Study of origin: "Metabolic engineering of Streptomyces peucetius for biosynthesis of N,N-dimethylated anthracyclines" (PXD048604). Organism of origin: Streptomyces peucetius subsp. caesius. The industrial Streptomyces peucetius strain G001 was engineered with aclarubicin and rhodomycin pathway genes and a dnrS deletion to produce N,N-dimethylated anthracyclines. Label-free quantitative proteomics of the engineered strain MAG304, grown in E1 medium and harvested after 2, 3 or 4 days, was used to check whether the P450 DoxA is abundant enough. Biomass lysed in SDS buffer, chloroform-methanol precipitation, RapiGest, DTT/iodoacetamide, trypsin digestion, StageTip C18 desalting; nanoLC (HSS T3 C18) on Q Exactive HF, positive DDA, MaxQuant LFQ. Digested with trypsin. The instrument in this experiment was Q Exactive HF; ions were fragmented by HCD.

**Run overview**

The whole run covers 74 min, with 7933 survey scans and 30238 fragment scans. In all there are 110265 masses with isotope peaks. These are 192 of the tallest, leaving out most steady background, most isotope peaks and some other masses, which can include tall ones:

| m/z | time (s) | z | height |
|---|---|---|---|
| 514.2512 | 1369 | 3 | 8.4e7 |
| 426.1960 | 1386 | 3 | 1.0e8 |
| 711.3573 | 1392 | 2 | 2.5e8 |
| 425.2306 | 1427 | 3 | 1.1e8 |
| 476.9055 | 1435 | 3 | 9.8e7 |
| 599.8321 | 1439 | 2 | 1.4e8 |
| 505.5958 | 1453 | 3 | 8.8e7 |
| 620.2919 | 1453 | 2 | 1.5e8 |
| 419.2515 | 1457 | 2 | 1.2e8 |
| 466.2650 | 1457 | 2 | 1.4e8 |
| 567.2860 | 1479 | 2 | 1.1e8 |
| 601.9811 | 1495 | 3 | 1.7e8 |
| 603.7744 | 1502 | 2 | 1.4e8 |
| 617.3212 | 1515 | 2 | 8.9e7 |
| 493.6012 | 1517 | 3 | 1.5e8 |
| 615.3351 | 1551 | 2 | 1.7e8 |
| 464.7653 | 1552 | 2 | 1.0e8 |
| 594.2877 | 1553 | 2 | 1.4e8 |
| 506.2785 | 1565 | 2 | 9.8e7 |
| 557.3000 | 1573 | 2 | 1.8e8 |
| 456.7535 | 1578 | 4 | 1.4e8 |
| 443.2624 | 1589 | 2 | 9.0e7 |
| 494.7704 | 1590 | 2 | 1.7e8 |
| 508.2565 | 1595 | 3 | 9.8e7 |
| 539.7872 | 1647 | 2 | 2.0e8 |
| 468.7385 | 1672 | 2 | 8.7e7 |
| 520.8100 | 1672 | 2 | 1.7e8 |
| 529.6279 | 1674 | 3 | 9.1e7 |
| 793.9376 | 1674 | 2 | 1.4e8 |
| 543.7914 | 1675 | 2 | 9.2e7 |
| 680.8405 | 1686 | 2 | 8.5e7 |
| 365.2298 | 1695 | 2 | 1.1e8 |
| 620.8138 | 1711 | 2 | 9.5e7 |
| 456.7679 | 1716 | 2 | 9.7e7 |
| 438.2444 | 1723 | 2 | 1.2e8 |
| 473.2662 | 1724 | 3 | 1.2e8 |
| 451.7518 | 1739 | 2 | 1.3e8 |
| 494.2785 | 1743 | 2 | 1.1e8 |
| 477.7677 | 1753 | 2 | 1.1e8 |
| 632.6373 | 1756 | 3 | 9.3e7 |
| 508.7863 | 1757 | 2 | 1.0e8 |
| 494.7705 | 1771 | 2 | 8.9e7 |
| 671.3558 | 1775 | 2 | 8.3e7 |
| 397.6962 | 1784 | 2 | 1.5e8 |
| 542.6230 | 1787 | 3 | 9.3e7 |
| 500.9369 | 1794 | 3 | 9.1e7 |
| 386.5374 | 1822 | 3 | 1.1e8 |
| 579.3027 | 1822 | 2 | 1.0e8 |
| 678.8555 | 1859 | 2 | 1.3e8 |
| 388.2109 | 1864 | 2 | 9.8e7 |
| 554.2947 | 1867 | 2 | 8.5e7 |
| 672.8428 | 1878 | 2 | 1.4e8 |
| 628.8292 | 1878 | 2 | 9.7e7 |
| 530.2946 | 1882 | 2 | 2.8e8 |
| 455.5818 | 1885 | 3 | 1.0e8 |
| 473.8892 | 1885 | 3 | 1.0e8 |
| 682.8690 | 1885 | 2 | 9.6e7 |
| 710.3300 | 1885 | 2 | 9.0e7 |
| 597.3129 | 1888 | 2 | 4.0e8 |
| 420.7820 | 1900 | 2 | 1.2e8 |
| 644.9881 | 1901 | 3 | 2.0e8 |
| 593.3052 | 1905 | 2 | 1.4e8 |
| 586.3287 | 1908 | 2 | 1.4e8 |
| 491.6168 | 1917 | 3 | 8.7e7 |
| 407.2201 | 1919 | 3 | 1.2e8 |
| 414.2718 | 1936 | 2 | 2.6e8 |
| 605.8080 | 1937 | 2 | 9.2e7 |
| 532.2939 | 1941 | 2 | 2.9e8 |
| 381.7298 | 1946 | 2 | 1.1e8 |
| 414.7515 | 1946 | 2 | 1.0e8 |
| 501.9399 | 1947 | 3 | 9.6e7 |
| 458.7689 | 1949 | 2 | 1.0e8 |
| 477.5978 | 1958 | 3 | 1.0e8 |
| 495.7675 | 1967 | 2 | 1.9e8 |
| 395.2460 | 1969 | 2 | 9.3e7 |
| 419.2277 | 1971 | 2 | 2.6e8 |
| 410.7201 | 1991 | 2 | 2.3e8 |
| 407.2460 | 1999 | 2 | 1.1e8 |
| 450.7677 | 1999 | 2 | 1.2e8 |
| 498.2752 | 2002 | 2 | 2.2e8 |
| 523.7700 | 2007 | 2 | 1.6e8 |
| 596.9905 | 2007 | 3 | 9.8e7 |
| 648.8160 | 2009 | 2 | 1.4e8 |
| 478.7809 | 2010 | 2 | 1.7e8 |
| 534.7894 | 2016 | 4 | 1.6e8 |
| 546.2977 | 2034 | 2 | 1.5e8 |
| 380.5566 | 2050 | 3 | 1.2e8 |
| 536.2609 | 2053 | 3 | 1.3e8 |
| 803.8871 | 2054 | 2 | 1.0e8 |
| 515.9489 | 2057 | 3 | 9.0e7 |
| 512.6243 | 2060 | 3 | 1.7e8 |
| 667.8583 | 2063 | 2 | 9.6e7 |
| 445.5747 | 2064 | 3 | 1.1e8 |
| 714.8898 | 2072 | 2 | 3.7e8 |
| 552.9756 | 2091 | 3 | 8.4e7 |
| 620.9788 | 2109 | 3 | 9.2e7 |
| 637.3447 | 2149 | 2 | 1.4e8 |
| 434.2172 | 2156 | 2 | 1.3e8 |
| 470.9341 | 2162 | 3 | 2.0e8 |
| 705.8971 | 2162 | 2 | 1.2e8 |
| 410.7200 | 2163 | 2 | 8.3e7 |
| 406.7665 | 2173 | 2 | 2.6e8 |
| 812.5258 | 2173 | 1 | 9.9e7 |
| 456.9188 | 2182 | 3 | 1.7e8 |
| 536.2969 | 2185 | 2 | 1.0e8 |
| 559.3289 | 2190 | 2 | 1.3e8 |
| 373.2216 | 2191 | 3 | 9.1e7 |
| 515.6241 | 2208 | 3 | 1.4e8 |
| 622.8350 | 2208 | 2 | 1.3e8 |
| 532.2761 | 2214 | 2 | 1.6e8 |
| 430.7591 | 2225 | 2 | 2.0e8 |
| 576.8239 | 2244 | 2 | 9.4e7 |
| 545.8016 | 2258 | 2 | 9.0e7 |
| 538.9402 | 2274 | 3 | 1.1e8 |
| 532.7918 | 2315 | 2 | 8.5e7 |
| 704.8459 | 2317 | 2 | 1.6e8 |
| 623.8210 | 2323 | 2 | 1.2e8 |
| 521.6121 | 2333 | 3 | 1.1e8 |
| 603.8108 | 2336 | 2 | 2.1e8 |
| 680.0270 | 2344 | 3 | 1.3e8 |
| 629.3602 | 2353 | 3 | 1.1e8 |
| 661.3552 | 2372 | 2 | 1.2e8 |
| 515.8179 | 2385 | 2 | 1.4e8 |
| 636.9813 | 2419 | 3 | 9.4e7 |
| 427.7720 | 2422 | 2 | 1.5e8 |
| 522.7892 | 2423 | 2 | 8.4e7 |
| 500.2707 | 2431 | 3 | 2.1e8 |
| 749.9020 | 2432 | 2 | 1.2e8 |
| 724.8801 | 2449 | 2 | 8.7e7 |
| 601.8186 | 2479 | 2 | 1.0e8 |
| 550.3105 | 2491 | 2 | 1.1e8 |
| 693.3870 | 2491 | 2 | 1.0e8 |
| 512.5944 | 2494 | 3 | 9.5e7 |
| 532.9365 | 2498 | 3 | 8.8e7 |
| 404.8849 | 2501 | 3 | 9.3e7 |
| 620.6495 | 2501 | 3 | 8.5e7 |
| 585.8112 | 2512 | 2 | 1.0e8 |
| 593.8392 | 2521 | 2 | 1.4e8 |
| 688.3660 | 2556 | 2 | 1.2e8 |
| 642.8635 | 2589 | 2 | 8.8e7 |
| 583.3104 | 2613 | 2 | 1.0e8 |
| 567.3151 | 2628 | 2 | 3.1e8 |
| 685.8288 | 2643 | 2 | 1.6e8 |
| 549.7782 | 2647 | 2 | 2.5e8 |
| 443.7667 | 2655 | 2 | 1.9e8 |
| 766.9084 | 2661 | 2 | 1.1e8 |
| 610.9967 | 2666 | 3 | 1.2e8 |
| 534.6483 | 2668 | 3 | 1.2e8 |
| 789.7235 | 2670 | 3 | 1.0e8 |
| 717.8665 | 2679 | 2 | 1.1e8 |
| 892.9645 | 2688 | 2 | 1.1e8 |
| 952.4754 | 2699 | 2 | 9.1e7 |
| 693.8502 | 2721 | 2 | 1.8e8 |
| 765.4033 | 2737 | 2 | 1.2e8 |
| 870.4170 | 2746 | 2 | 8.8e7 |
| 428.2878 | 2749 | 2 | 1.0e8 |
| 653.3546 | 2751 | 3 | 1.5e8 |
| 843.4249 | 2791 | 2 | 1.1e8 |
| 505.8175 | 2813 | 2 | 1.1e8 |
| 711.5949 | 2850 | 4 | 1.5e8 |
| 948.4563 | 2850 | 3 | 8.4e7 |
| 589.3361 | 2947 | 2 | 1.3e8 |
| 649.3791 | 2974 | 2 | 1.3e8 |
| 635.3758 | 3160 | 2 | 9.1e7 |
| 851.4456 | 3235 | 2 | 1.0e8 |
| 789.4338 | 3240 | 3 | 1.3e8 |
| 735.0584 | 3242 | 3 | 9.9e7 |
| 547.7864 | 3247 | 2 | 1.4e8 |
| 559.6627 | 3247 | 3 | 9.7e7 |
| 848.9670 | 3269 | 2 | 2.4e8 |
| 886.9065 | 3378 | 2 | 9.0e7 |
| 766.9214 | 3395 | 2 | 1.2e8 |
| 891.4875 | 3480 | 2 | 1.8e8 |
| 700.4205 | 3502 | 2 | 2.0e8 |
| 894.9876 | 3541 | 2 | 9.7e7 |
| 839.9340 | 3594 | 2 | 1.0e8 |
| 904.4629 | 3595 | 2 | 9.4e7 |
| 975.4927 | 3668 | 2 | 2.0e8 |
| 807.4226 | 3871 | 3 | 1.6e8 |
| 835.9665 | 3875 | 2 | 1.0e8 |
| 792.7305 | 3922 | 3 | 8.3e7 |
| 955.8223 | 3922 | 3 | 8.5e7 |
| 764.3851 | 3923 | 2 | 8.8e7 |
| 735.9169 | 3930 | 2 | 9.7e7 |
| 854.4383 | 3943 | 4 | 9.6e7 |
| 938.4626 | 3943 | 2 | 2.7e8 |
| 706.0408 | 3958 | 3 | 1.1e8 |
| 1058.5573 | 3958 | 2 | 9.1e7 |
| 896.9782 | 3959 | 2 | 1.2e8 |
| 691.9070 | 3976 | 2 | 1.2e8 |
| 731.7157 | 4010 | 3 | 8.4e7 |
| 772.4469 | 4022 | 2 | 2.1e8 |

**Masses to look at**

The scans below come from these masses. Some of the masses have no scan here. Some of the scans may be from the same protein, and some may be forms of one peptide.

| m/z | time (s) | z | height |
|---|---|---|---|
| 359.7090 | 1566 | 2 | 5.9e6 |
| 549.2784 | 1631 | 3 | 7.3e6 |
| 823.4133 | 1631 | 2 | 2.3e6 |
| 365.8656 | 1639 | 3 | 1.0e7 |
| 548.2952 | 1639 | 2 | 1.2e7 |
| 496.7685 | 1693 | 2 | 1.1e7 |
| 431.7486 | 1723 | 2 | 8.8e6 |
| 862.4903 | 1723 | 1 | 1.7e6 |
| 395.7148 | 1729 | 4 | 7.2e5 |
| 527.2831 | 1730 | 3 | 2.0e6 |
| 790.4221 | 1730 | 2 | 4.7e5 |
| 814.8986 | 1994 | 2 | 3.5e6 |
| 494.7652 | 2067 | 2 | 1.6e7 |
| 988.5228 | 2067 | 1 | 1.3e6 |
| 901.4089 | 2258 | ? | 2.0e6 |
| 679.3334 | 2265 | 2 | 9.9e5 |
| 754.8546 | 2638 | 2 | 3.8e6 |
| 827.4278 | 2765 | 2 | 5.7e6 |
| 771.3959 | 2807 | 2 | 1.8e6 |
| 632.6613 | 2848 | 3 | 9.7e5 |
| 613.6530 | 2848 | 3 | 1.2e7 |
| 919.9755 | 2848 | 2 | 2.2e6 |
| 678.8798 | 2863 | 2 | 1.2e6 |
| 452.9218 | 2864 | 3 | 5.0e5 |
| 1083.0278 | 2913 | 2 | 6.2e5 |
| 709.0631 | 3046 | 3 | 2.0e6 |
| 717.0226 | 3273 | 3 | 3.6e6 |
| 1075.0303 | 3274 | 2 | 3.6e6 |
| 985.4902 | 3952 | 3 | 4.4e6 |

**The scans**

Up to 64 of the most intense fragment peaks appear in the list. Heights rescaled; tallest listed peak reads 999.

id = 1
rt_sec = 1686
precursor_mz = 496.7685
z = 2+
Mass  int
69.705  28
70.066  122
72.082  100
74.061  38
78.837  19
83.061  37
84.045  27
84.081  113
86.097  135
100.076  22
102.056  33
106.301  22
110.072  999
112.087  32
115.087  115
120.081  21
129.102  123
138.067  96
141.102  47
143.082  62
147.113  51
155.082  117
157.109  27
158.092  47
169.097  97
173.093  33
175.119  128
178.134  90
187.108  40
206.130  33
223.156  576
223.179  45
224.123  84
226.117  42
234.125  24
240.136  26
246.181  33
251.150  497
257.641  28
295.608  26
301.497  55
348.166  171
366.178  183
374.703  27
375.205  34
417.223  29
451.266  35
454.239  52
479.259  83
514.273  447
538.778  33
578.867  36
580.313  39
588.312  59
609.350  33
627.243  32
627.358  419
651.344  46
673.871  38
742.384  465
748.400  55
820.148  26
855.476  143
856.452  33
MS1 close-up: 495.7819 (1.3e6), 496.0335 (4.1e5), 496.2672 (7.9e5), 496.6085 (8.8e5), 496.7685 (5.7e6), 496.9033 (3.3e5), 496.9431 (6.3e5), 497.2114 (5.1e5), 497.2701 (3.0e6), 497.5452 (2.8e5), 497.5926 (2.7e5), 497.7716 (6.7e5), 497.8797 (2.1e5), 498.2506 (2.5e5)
ID: HLDLPGGAGR, probability 99%
Protein: 3-hydroxyacyl-CoA dehydrogenase NAD-binding domain-containing protein (OGH68_29135, A0ABY6IHF2)
Assignments: imm(P) (70.066) | imm(L/I) (86.097) | imm(H) (110.072) | imm(R-NH3) (112.087) | int(PG) (155.082) | y1-H2O+ (157.109) | y1-NH3+ (158.092) | y1+ (175.119) | a2+ (223.156) | b2+ (251.150) | y6++ (257.641) | b3-H2O+ (348.166) | b3+ (366.178) | y5+ (417.223) | a4+ (451.266) | b4+ (479.259) | y6+ (514.273) | y7+ (627.358) | y8+ (742.384) | y9+ (855.476)

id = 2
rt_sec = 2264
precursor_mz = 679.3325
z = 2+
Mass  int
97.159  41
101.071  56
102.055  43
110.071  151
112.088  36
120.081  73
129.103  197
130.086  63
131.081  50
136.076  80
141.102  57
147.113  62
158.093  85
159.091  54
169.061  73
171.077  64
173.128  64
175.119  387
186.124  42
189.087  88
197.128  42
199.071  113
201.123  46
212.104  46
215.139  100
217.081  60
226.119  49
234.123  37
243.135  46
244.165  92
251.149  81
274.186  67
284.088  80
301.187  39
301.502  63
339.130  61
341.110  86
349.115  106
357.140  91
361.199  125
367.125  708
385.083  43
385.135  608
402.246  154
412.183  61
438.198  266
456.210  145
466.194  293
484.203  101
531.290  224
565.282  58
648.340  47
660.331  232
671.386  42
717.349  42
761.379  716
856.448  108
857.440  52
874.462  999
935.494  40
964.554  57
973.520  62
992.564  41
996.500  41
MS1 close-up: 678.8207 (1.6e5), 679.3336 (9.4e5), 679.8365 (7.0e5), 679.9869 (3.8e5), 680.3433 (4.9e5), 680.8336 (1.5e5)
ID: [Gln->pyro-Glu]-QGDTVLTEEQVR, probability 99%
Protein: 3-hydroxyacyl-CoA dehydrogenase NAD-binding domain-containing protein (OGH68_29135, A0ABY6IHF2)
Assignments: imm(Q) (101.071) | imm(E) (102.055) | imm(R-NH3) (112.088) | y1-NH3+ (158.093) | b2+ (169.061) | int(TV-CO) (173.128) | y1+ (175.119) | int(DT-CO) (189.087) | int(LT-H2O) (197.128) | int(DT-H2O) (199.071) | int(TV) (201.123) | int(LT) (215.139) | int(DT) (217.081) | y2+ (274.186) | b3+ (284.088) | a4+ (357.140) | b4-H2O+ (367.125) | b4+ (385.135) | y3+ (402.246) | a5+ (456.210) | b5-H2O+ (466.194) | b5+ (484.203) | y4+ (531.290) | y5+ (660.331) | y6+ (761.379) | y7-H2O+ (856.448) | y7-NH3+ (857.440) | y7+ (874.462)

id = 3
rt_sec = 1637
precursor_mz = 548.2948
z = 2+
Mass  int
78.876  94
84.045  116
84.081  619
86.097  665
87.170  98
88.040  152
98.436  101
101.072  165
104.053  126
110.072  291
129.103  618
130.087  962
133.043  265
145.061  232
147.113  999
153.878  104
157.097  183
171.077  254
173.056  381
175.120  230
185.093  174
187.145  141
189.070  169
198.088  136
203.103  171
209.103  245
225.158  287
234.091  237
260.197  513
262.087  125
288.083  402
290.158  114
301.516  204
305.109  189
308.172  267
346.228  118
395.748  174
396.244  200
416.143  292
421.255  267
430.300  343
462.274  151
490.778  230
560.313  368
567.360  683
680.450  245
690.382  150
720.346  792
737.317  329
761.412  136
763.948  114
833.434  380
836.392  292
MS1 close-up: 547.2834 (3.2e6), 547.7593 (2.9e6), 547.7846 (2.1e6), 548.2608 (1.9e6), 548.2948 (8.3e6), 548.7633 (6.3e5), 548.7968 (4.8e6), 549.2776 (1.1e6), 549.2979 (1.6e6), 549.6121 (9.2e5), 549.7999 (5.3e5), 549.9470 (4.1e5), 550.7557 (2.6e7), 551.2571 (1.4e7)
ID: DGDQIHAVIK, probability 99%
Assignments: imm(Q-NH3) (84.045) | imm(K-NH3) (84.081) | imm(L/I) (86.097) | a1+ (88.040) | imm(Q) (101.072) | imm(H) (110.072) | y1-H2O+ (129.103) | y1-NH3+ (130.087) | a2+ (145.061) | y1+ (147.113) | b2+ (173.056) | int(HA) (209.103) | y2+ (260.197) | b3+ (288.083) | int(HAV) (308.172) | y7-NH3++ (396.244) | b4+ (416.143) | int(IHAV) (421.255) | y4+ (430.300) | y8++ (462.274) | y9++ (490.778) | y5+ (567.360) | y6+ (680.450) | b7+ (737.317) | b8+ (836.392)

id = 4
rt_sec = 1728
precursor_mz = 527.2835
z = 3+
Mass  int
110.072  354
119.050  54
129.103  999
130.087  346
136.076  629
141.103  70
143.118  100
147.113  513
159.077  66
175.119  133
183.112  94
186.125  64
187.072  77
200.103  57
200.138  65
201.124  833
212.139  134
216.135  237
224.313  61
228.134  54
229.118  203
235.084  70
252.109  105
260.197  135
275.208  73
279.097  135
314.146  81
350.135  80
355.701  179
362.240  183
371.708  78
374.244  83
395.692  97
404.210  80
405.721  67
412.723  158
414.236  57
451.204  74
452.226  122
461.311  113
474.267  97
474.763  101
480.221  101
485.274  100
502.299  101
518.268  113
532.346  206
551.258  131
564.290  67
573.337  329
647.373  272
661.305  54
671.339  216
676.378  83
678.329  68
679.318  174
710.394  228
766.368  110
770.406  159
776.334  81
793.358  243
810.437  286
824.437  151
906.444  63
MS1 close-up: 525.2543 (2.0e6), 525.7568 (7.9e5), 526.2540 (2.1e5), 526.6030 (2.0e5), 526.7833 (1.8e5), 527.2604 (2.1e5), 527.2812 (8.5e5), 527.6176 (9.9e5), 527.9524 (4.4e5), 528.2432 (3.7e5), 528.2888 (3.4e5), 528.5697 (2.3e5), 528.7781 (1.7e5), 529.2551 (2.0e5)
ID: LGKDAEGVYDAVSKK, probability 99%
Assignments: y1-H2O+ (129.103) | y1-NH3+ (130.087) | imm(Y) (136.076) | b3-H2O++ (141.103) | a2+ (143.118) | y1+ (147.113) | y2+ (275.208) | int(YDA) (350.135) | y3+ (362.240) | y7++ (405.721) | b4+ (414.236) | y4+ (461.311) | y9-H2O++ (474.763) | b5+ (485.274) | y5+ (532.346) | y6+ (647.373) | b7+ (671.339) | b8+ (770.406) | y7+ (810.437)

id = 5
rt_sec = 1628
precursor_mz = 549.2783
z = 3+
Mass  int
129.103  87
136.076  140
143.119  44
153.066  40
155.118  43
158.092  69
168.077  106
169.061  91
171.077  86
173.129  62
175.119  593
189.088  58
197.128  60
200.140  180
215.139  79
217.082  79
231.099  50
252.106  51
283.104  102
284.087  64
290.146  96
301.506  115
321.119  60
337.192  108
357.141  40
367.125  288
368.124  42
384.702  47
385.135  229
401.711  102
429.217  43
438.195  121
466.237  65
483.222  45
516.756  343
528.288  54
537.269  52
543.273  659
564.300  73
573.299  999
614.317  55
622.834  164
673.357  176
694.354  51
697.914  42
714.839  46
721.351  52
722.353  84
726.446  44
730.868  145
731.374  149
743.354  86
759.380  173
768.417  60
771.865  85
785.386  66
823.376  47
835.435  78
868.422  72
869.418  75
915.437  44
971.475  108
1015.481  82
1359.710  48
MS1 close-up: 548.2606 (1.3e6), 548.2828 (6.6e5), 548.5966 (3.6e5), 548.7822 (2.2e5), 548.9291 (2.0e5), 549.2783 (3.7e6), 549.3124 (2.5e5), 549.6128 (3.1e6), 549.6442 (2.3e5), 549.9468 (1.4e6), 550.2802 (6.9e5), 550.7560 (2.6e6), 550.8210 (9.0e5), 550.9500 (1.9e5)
ID: QGDTVLTEEQVRDR, probability 99%
Protein: 3-hydroxyacyl-CoA dehydrogenase NAD-binding domain-containing protein (OGH68_29135, A0ABY6IHF2)
Assignments: a2+ (158.092) | b2-H2O+ (168.077) | b2-NH3+ (169.061) | y1+ (175.119) | int(DT-CO) (189.088) | int(LT-H2O) (197.128) | int(LT) (215.139) | int(DT) (217.082) | int(TE) (231.099) | b3-H2O+ (283.104) | b3-NH3+ (284.087) | y2+ (290.146) | y5++ (337.192) | b4-NH3+ (385.135) | y6++ (401.711) | y3-NH3+ (429.217) | y7++ (466.237) | b5-H2O+ (483.222) | y8++ (516.756) | y4-NH3+ (528.288) | prec-H2O+++ (543.273) | y9-H2O++ (564.300) | y9++ (573.299) | b6+ (614.317) | y10++ (622.834) | y11++ (673.357) | y12-NH3++ (722.353) | y12++ (730.868) | y12++ iso1 (731.374) | y13++ (759.380) | y6-NH3+ (785.386) | y8-NH3+ (1015.481)

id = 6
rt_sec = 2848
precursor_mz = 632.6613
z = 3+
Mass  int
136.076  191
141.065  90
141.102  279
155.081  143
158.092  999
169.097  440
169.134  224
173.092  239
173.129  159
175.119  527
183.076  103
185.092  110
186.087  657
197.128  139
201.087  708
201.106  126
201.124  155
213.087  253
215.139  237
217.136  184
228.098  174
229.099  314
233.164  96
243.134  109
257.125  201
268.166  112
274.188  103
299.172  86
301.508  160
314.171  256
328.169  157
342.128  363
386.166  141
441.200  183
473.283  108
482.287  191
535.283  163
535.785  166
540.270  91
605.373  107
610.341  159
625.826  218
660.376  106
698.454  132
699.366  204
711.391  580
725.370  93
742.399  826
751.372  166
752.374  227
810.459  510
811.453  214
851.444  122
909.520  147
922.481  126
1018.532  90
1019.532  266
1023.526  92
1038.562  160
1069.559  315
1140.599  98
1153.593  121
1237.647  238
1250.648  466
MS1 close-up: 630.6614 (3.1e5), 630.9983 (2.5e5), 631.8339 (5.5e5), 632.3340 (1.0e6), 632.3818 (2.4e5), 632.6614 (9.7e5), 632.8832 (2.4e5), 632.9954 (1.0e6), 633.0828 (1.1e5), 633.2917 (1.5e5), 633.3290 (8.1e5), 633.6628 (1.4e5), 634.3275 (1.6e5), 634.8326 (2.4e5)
ID: [Carbamidomethyl]-GAAELFPDEVVTQAHVR, probability 70%; something else, probability 30%
Protein: 3-hydroxyacyl-CoA dehydrogenase NAD-binding domain-containing protein (OGH68_29135, A0ABY6IHF2), if the peptide is right
Assignments: a2+ (158.092) | y1+ (175.119) | b2+ (186.087) | b3+ (257.125) | y2+ (274.188) | int(AEL) (314.171) | int(PDE) (342.128) | b4+ (386.166) | int(PDEV) (441.200) | y4+ (482.287) | int(PDEVV) (540.270) | y5+ (610.341) | y11++ (625.826) | y12++ (699.366) | y6+ (711.391) | b7-H2O+ (725.370) | y7+ (810.459) | y8+ (909.520) | y9+ (1038.562) | y10+ (1153.593) | y11+ (1250.648)

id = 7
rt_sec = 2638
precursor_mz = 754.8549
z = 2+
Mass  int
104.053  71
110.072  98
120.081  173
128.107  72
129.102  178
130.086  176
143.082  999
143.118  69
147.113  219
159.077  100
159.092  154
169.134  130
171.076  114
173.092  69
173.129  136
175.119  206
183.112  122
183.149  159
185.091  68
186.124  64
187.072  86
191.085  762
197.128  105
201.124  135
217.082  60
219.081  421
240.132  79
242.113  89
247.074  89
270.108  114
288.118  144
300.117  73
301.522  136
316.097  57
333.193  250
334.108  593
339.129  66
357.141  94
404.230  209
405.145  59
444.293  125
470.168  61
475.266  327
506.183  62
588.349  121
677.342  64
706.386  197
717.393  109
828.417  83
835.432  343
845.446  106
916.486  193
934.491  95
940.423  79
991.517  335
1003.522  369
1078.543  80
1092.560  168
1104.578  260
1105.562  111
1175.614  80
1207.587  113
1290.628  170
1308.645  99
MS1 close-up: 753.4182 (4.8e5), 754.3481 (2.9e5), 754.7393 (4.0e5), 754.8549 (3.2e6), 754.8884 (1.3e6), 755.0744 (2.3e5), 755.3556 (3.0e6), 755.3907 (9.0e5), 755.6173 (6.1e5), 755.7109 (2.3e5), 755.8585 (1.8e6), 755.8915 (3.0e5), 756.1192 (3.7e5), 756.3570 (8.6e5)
ID: SMDATSAQELAAWK, probability 99%
Assignments: imm(M) (104.053) | y1-H2O+ (129.102) | y1-NH3+ (130.086) | int(AA) (143.082) | y1+ (147.113) | int(SA) (159.077) | imm(W) (159.092) | int(AT) (173.092) | int(DA) (187.072) | a2+ (191.085) | b2+ (219.081) | int(MD) (247.074) | int(DAT-H2O) (270.108) | int(DAT) (288.118) | b3-H2O+ (316.097) | y2+ (333.193) | b3+ (334.108) | y3+ (404.230) | b4+ (405.145) | y4+ (475.266) | b5+ (506.183) | y5+ (588.349) | y6+ (717.393) | y7-NH3+ (828.417) | y7+ (845.446) | y8+ (916.486) | y9+ (1003.522) | y10+ (1104.578) | y11+ (1175.614) | y12+ (1290.628)
Another precursor seems to contribute: VTTDTGVEFDAVVR, 2+, precursor 754.88. Ions: y1+ (175.119) | b2+ (201.124) | y4+ (444.293) | y6+ (706.386) | y7+ (835.432) | y9+ (991.517) | y12+ (1308.645)

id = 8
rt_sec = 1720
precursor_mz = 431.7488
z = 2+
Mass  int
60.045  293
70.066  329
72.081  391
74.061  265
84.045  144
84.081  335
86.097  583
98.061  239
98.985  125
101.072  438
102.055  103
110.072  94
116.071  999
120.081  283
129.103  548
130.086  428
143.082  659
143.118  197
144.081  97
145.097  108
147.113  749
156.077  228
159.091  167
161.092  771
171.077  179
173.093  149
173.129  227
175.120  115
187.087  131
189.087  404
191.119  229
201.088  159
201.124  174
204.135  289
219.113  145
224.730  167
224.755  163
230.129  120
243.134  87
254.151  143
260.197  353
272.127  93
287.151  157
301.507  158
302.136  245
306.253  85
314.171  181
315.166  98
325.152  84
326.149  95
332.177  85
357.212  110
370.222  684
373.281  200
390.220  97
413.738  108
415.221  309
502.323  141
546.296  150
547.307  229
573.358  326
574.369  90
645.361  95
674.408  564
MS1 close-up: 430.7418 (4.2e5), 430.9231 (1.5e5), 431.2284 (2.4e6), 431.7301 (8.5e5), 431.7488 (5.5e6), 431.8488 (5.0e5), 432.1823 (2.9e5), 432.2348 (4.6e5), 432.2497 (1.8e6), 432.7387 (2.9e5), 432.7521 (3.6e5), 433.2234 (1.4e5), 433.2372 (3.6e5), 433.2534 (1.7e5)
ID: STTAELLK, probability 99%
Protein: 3-hydroxyacyl-CoA dehydrogenase NAD-binding domain-containing protein (OGH68_29135, A0ABY6IHF2)
Assignments: a1+ (60.045) | imm(T) (74.061) | imm(E-H2O) (84.045) | imm(K-NH3) (84.081) | imm(L/I) (86.097) | imm(E) (102.055) | y1-H2O+ (129.103) | y1-NH3+ (130.086) | y1+ (147.113) | a2+ (161.092) | b2-H2O+ (171.077) | b2+ (189.087) | y2+ (260.197) | b3-H2O+ (272.127) | int(TAE) (302.136) | int(AEL) (314.171) | y3+ (373.281) | int(TAEL) (415.221) | y4+ (502.323) | y5+ (573.358) | y6+ (674.408)

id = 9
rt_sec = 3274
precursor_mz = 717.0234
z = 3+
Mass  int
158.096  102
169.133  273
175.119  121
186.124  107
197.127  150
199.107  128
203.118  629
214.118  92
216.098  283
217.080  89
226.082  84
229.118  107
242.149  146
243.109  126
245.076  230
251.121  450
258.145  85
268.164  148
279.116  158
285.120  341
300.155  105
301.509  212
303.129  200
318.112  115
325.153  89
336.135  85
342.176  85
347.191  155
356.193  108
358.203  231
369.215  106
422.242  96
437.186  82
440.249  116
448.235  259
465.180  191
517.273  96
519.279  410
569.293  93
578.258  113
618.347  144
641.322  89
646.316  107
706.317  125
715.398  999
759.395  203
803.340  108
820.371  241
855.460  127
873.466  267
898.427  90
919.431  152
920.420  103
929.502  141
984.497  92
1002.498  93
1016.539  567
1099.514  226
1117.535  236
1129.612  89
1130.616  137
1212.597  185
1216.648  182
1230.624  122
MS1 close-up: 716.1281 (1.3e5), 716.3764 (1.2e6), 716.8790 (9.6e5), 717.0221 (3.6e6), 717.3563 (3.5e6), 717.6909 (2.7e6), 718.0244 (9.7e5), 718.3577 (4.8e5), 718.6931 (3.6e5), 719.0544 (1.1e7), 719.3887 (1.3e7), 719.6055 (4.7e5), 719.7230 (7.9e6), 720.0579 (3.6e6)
ID: FMGEIQNVIDEGTPVATAEK, probability 99%
Protein: 3-hydroxyacyl-CoA dehydrogenase NAD-binding domain-containing protein (OGH68_29135, A0ABY6IHF2)
Assignments: int(PV-CO) (169.133) | int(NV-CO) (186.124) | int(PV) (197.127) | int(TP) (199.107) | int(NV) (214.118) | int(DE-CO) (217.080) | int(ID) (229.118) | int(IQ) (242.149) | int(QN) (243.109) | int(DE) (245.076) | a2+ (251.121) | y2-H2O+ (258.145) | int(PVA) (268.164) | b2+ (279.116) | int(GEI) (300.155) | int(MGE) (318.112) | b3+ (336.135) | int(QNV) (342.176) | y3+ (347.191) | int(IQN) (356.193) | y7++ (358.203) | int(TPVA) (369.215) | a4+ (437.186) | int(PVATA) (440.249) | y4+ (448.235) | b4+ (465.180) | y5+ (519.279) | int(PVATAE) (569.293) | b5+ (578.258) | y6+ (618.347) | b6+ (706.317) | y7+ (715.398) | b7-NH3+ (803.340) | b7+ (820.371) | y9-H2O+ (855.460) | y9+ (873.466) | b8+ (919.431) | y10-H2O+ (984.497) | y10+ (1002.498) | y11-H2O+ (1099.514) | y11+ (1117.535) | y12-H2O+ (1212.597) | y12+ (1230.624)

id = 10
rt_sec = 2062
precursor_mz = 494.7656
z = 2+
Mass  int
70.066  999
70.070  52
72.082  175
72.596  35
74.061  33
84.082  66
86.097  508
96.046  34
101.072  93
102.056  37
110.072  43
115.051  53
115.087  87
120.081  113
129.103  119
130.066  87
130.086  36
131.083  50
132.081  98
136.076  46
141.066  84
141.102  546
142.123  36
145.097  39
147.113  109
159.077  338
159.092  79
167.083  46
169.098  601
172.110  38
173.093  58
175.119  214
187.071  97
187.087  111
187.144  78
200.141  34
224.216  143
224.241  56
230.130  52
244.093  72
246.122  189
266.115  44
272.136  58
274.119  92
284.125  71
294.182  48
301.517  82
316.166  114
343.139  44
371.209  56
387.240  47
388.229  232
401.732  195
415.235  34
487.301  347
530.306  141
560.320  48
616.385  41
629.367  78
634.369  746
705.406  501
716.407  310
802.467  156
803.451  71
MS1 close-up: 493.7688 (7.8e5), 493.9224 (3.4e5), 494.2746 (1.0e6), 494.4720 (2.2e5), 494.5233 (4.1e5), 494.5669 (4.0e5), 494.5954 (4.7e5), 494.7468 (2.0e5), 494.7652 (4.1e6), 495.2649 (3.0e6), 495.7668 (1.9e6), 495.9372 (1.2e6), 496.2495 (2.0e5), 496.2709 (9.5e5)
ID: DAPAFVVNR, probability 99%
Protein: 3-hydroxyacyl-CoA dehydrogenase NAD-binding domain-containing protein (OGH68_29135, A0ABY6IHF2)
Assignments: imm(P) (70.066) | imm(V) (72.082) | imm(F) (120.081) | int(AP-CO) (141.102) | a2+ (159.077) | int(AP) (169.098) | y1+ (175.119) | b2+ (187.071) | b3-H2O+ (266.115) | y2-NH3+ (272.136) | b3+ (284.125) | int(PAF) (316.166) | y3-NH3+ (371.209) | y3+ (388.229) | y7++ (401.732) | int(PAFV) (415.235) | y4+ (487.301) | y5+ (634.369) | y6+ (705.406) | y7+ (802.467)

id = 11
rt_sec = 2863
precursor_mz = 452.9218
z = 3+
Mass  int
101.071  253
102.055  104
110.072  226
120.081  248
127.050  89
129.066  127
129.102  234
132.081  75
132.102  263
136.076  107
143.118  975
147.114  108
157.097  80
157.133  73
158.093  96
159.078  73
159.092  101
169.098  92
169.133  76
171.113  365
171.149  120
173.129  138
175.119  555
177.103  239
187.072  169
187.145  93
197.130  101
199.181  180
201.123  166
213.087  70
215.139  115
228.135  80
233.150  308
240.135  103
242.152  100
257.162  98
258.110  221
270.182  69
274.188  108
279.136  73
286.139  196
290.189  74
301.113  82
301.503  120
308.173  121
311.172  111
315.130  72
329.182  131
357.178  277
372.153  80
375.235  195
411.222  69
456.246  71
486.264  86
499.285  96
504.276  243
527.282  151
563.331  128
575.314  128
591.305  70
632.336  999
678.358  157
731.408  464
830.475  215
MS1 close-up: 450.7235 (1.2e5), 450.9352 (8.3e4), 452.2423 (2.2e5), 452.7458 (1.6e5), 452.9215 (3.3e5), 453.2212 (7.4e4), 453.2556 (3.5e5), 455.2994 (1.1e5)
ID: GLADAVVVGAETVR, probability 99%
Assignments: int(GA-CO) (101.071) | imm(E) (102.055) | int(GA) (129.066) | int(VG-CO) (129.102) | a2+ (143.118) | int(VG) (157.097) | y1-NH3+ (158.093) | int(AD-CO) (159.078) | b2+ (171.113) | int(TV-CO) (173.129) | y1+ (175.119) | int(AD) (187.072) | int(TV) (201.123) | int(VGA) (228.135) | b3+ (242.152) | y2-NH3+ (257.162) | int(ADA) (258.110) | int(AVV) (270.182) | y2+ (274.188) | int(DAV) (286.139) | a4+ (329.182) | b4+ (357.178) | y3+ (375.235) | y4-H2O+ (486.264) | a6+ (499.285) | y4+ (504.276) | b6+ (527.282) | y5+ (575.314) | y6+ (632.336) | y7+ (731.408) | y8+ (830.475)

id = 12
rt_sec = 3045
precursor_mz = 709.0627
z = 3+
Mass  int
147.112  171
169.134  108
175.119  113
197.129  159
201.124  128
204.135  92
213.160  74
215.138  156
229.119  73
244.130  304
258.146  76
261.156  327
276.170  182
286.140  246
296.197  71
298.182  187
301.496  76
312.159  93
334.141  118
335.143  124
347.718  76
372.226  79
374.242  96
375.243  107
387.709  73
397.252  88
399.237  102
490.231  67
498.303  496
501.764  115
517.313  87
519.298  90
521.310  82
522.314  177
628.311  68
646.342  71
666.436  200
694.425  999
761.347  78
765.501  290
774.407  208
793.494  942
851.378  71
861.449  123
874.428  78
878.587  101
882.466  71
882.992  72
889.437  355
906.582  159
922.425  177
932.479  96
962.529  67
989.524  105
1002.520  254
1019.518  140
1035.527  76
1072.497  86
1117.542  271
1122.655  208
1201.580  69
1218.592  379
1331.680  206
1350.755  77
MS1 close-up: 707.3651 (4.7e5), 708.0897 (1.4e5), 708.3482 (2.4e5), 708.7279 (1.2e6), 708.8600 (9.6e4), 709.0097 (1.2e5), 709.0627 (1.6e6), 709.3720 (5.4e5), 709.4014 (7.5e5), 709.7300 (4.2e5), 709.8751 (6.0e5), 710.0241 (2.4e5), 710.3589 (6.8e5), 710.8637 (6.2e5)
ID: RLEVPVVLTDIDQERVDK at M+1, probability 99%
Protein: 3-hydroxyacyl-CoA dehydrogenase NAD-binding domain-containing protein (OGH68_29135, A0ABY6IHF2)
Assignments: y1+ (147.112) | int(VP-CO) (169.134) | int(VP) (197.129) | int(EV-CO) (201.124) | int(VL) (213.160) | int(LT) (215.138) | int(EV) (229.119) | y2-H2O+ (244.130) | int(VPV) (296.197) | b5++ (298.182) | b6++ (347.718) | y6++ (387.709) | b7++ (397.252) | b3+ (399.237) | b4+ (498.303) | y8++ (501.764) | y4+ (517.313) | y5+ (646.342) | b6+ (694.425) | a7+ (765.501) | y6+ (774.407) | b7+ (793.494) | a8+ (878.587) | y7+ (889.437) | b8+ (906.582) | b17++ (989.524) | y8+ (1002.520) | y9+ (1117.542) | b10+ (1122.655) | y10-NH3+ (1201.580) | y10+ (1218.592) | y11+ (1331.680) | b12+ (1350.755)

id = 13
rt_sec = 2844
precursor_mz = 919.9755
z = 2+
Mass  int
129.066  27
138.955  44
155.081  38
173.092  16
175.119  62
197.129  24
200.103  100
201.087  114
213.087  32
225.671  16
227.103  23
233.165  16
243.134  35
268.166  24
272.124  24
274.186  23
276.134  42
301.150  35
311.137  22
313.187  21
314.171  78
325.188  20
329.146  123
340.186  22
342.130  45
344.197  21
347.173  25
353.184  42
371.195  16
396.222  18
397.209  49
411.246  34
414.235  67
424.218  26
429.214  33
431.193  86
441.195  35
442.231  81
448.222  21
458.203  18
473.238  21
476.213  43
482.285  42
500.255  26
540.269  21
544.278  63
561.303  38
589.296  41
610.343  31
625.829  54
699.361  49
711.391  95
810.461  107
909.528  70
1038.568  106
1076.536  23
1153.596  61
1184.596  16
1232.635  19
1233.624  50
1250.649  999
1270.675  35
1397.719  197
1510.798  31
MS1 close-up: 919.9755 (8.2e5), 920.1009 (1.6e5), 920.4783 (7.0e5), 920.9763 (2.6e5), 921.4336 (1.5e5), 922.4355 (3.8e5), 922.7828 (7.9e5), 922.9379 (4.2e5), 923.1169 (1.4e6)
ID: GAAELFPDEVVTQAHVR, probability 99%
Protein: 3-hydroxyacyl-CoA dehydrogenase NAD-binding domain-containing protein (OGH68_29135, A0ABY6IHF2)
Assignments: b2+ (129.066) | int(AE-CO) (173.092) | y1+ (175.119) | b3+ (200.103) | int(AE) (201.087) | int(PD) (213.087) | int(EL) (243.134) | int(AAE) (272.124) | y2+ (274.186) | a4+ (301.150) | b4-H2O+ (311.137) | int(AEL) (314.171) | b4+ (329.146) | int(PDE) (342.130) | y3+ (411.246) | a5+ (414.235) | b5-H2O+ (424.218) | int(PDEV) (441.195) | b5+ (442.231) | int(LFPD) (473.238) | y4+ (482.285) | int(PDEVV) (540.269) | a6+ (561.303) | b6+ (589.296) | y5+ (610.343) | y11++ (625.829) | y12++ (699.361) | y6+ (711.391) | y7+ (810.461) | y8+ (909.528) | y9+ (1038.568) | y10+ (1153.596) | y11-H2O+ (1232.635) | y11-NH3+ (1233.624) | y11+ (1250.649) | y12+ (1397.719) | y13+ (1510.798)

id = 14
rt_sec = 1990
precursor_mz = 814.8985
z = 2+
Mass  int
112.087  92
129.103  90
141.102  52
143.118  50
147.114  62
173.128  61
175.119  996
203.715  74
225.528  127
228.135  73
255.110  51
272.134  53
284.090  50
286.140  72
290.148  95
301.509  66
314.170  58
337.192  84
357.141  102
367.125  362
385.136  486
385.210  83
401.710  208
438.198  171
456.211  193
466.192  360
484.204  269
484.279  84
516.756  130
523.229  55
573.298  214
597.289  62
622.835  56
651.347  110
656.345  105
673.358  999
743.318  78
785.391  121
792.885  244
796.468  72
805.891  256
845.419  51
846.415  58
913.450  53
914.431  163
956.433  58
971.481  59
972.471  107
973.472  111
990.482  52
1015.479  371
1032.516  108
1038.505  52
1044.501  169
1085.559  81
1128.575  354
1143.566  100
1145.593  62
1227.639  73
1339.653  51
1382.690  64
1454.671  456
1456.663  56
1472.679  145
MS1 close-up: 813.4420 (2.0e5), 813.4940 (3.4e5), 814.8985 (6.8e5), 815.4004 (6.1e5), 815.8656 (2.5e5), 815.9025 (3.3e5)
Relative to scan 5, the neutral mass is about 17.03 Da lighter. Shared peaks include scan 5's y1+, y2+, y8++, y9++, y10++ and y11++. Moved by the same mass: that scan's b6+ to 597.289.
ID: [Gln->pyro-Glu]-QGDTVLTEEQVRDR, probability 99%
Protein: 3-hydroxyacyl-CoA dehydrogenase NAD-binding domain-containing protein (OGH68_29135, A0ABY6IHF2)
Assignments: imm(R-NH3) (112.087) | y1+ (175.119) | int(QV) (228.135) | y2-H2O+ (272.134) | b3+ (284.090) | y2+ (290.148) | a4+ (357.141) | b4-H2O+ (367.125) | b4+ (385.136) | a5+ (456.211) | b5-H2O+ (466.192) | b5+ (484.204) | y8++ (516.756) | y9++ (573.298) | b6+ (597.289) | y10++ (622.835) | y5-NH3+ (656.345) | y11++ (673.358) | y6-NH3+ (785.391) | prec-H2O++ (805.891) | y7-H2O+ (913.450) | y7-NH3+ (914.431) | b9+ (956.433) | y8-NH3+ (1015.479) | y8+ (1032.516) | y9-NH3+ (1128.575) | y9+ (1145.593) | y10-NH3+ (1227.639) | b12+ (1339.653) | b13+ (1454.671)

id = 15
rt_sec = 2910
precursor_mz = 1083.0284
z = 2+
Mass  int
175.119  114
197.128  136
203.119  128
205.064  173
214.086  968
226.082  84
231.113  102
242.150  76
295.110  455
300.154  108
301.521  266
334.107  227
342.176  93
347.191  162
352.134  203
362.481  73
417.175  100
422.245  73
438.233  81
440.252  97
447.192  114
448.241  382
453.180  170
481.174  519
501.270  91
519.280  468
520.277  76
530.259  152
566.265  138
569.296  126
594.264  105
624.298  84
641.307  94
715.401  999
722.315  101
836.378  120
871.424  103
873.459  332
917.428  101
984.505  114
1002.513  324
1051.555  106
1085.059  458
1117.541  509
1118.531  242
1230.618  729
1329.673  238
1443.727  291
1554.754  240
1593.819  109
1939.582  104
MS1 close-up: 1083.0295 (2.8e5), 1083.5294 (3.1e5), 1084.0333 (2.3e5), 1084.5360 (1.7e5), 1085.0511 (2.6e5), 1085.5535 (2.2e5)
Compared with scan 9, this peptide measures about 15.99 Da heavier. Recurring here: scan 9's y3+, y4+, y5+, y7+, y9+, y10+, y11+ and y12+. Moved by the same mass: that scan's b2+ to 295.110, b3+ to 352.134, b4+ to 481.174, b5+ to 594.264, b6+ to 722.315.
ID: FM[Oxidation]GEIQNVIDEGTPVATAEK, probability 99%
Protein: 3-hydroxyacyl-CoA dehydrogenase NAD-binding domain-containing protein (OGH68_29135, A0ABY6IHF2)
Assignments: int(PV) (197.128) | int(M[Oxidation]G) (205.064) | b2-CH4SO+ (231.113) | int(IQ) (242.150) | b2+ (295.110) | int(GEI) (300.154) | int(M[Oxidation]GE) (334.107) | int(QNV) (342.176) | y3+ (347.191) | b3+ (352.134) | b4-CH4SO+ (417.175) | int(PVATA) (440.252) | int(M[Oxidation]GEI) (447.192) | y4+ (448.241) | a4+ (453.180) | b4+ (481.174) | y5-H2O+ (501.270) | y5+ (519.280) | b5-CH4SO+ (530.259) | a5+ (566.265) | b5+ (594.264) | y7+ (715.401) | b6+ (722.315) | b8-CH4SO+ (871.424) | y9+ (873.459) | b8-H2O+ (917.428) | y10-H2O+ (984.505) | y10+ (1002.513) | y11+ (1117.541) | y12+ (1230.618) | y13+ (1329.673) | y14+ (1443.727) | y15-NH3+ (1554.754)

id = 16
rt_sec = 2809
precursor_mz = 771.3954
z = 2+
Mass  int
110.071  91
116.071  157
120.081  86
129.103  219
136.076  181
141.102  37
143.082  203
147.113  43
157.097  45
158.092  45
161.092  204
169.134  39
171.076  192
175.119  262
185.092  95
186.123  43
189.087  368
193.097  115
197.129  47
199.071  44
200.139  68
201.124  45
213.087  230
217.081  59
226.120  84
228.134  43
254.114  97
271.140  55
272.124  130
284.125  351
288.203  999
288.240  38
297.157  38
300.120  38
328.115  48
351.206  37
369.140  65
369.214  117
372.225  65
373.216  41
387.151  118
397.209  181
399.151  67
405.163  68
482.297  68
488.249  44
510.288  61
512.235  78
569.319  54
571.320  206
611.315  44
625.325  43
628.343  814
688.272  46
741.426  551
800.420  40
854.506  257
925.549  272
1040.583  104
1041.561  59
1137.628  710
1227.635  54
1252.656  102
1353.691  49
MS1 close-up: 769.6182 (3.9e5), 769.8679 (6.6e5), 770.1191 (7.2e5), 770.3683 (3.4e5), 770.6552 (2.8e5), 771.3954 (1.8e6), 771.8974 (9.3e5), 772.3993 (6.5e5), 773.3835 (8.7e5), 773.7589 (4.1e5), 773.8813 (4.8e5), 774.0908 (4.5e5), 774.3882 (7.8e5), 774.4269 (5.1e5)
ID: STTDPDALLGPADIR, probability 99%
Protein: Ribosomal RNA small subunit methyltransferase A (rsmA, A0ABY6I9E8)
Assignments: y1-NH3+ (158.092) | a2+ (161.092) | b2-H2O+ (171.076) | y1+ (175.119) | int(DP-CO) (185.092) | b2+ (189.087) | int(TD-H2O) (199.071) | int(DP) (213.087) | int(TD) (217.081) | int(GPA) (226.120) | b3-H2O+ (272.124) | int(PDA) (284.125) | y2+ (288.203) | int(DPD) (328.115) | b4-H2O+ (387.151) | int(PDAL) (397.209) | int(DPDA) (399.151) | b4+ (405.163) | y11++ (569.319) | y5+ (571.320) | y6-NH3+ (611.315) | y6+ (628.343) | y7+ (741.426) | y8+ (854.506) | y9+ (925.549) | y10+ (1040.583) | y11+ (1137.628) | y12+ (1252.656) | y13+ (1353.691)

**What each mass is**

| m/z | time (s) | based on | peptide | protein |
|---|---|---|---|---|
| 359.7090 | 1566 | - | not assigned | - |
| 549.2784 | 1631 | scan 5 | QGDTVLTEEQVRDR | 3-hydroxyacyl-CoA dehydrogenase NAD-binding domain-containing protein (A0ABY6IHF2) |
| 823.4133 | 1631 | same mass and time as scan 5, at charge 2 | QGDTVLTEEQVRDR | 3-hydroxyacyl-CoA dehydrogenase NAD-binding domain-containing protein (A0ABY6IHF2) |
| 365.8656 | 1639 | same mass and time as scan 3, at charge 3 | DGDQIHAVIK | - |
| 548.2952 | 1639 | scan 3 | DGDQIHAVIK | - |
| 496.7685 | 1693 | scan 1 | HLDLPGGAGR | 3-hydroxyacyl-CoA dehydrogenase NAD-binding domain-containing protein (A0ABY6IHF2) |
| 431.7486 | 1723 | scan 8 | STTAELLK | 3-hydroxyacyl-CoA dehydrogenase NAD-binding domain-containing protein (A0ABY6IHF2) |
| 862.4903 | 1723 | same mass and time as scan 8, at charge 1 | STTAELLK | 3-hydroxyacyl-CoA dehydrogenase NAD-binding domain-containing protein (A0ABY6IHF2) |
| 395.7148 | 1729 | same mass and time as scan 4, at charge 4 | LGKDAEGVYDAVSKK | - |
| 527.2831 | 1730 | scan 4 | LGKDAEGVYDAVSKK | - |
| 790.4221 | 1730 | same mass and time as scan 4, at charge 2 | LGKDAEGVYDAVSKK | - |
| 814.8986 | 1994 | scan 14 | [Gln->pyro-Glu]-QGDTVLTEEQVRDR | 3-hydroxyacyl-CoA dehydrogenase NAD-binding domain-containing protein (A0ABY6IHF2) |
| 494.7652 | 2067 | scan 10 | DAPAFVVNR | 3-hydroxyacyl-CoA dehydrogenase NAD-binding domain-containing protein (A0ABY6IHF2) |
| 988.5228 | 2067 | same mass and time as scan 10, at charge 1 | DAPAFVVNR | 3-hydroxyacyl-CoA dehydrogenase NAD-binding domain-containing protein (A0ABY6IHF2) |
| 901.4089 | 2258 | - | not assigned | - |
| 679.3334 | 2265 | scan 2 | [Gln->pyro-Glu]-QGDTVLTEEQVR | 3-hydroxyacyl-CoA dehydrogenase NAD-binding domain-containing protein (A0ABY6IHF2) |
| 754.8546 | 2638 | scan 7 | SMDATSAQELAAWK | - |
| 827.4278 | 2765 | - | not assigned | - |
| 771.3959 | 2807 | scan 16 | STTDPDALLGPADIR | rsmA |
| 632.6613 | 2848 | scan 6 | [Carbamidomethyl]-GAAELFPDEVVTQAHVR (uncertain) | 3-hydroxyacyl-CoA dehydrogenase NAD-binding domain-containing protein (A0ABY6IHF2), if the peptide is right |
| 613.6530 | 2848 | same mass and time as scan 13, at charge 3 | GAAELFPDEVVTQAHVR | 3-hydroxyacyl-CoA dehydrogenase NAD-binding domain-containing protein (A0ABY6IHF2) |
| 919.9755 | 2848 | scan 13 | GAAELFPDEVVTQAHVR | 3-hydroxyacyl-CoA dehydrogenase NAD-binding domain-containing protein (A0ABY6IHF2) |
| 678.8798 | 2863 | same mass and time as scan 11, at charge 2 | GLADAVVVGAETVR | - |
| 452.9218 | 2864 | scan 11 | GLADAVVVGAETVR | - |
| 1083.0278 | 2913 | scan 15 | FM[Oxidation]GEIQNVIDEGTPVATAEK | 3-hydroxyacyl-CoA dehydrogenase NAD-binding domain-containing protein (A0ABY6IHF2) |
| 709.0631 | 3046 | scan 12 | RLEVPVVLTDIDQERVDK at M+1 | 3-hydroxyacyl-CoA dehydrogenase NAD-binding domain-containing protein (A0ABY6IHF2) |
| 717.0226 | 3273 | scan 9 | FMGEIQNVIDEGTPVATAEK | 3-hydroxyacyl-CoA dehydrogenase NAD-binding domain-containing protein (A0ABY6IHF2) |
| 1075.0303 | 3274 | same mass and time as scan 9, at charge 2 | FMGEIQNVIDEGTPVATAEK | 3-hydroxyacyl-CoA dehydrogenase NAD-binding domain-containing protein (A0ABY6IHF2) |
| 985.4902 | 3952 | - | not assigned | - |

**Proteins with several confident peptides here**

- Scans 1, 2, 5, 8, 9, 10, 12, 13, 14 and 15: 8 peptides of 3-hydroxyacyl-CoA dehydrogenase NAD-binding domain-containing protein (OGH68_29135, A0ABY6IHF2). These scans cover residues 2-36, 360-377, 520-528, 533-552 and 627-640 of its 709 residues. Scan 6 may belong here too.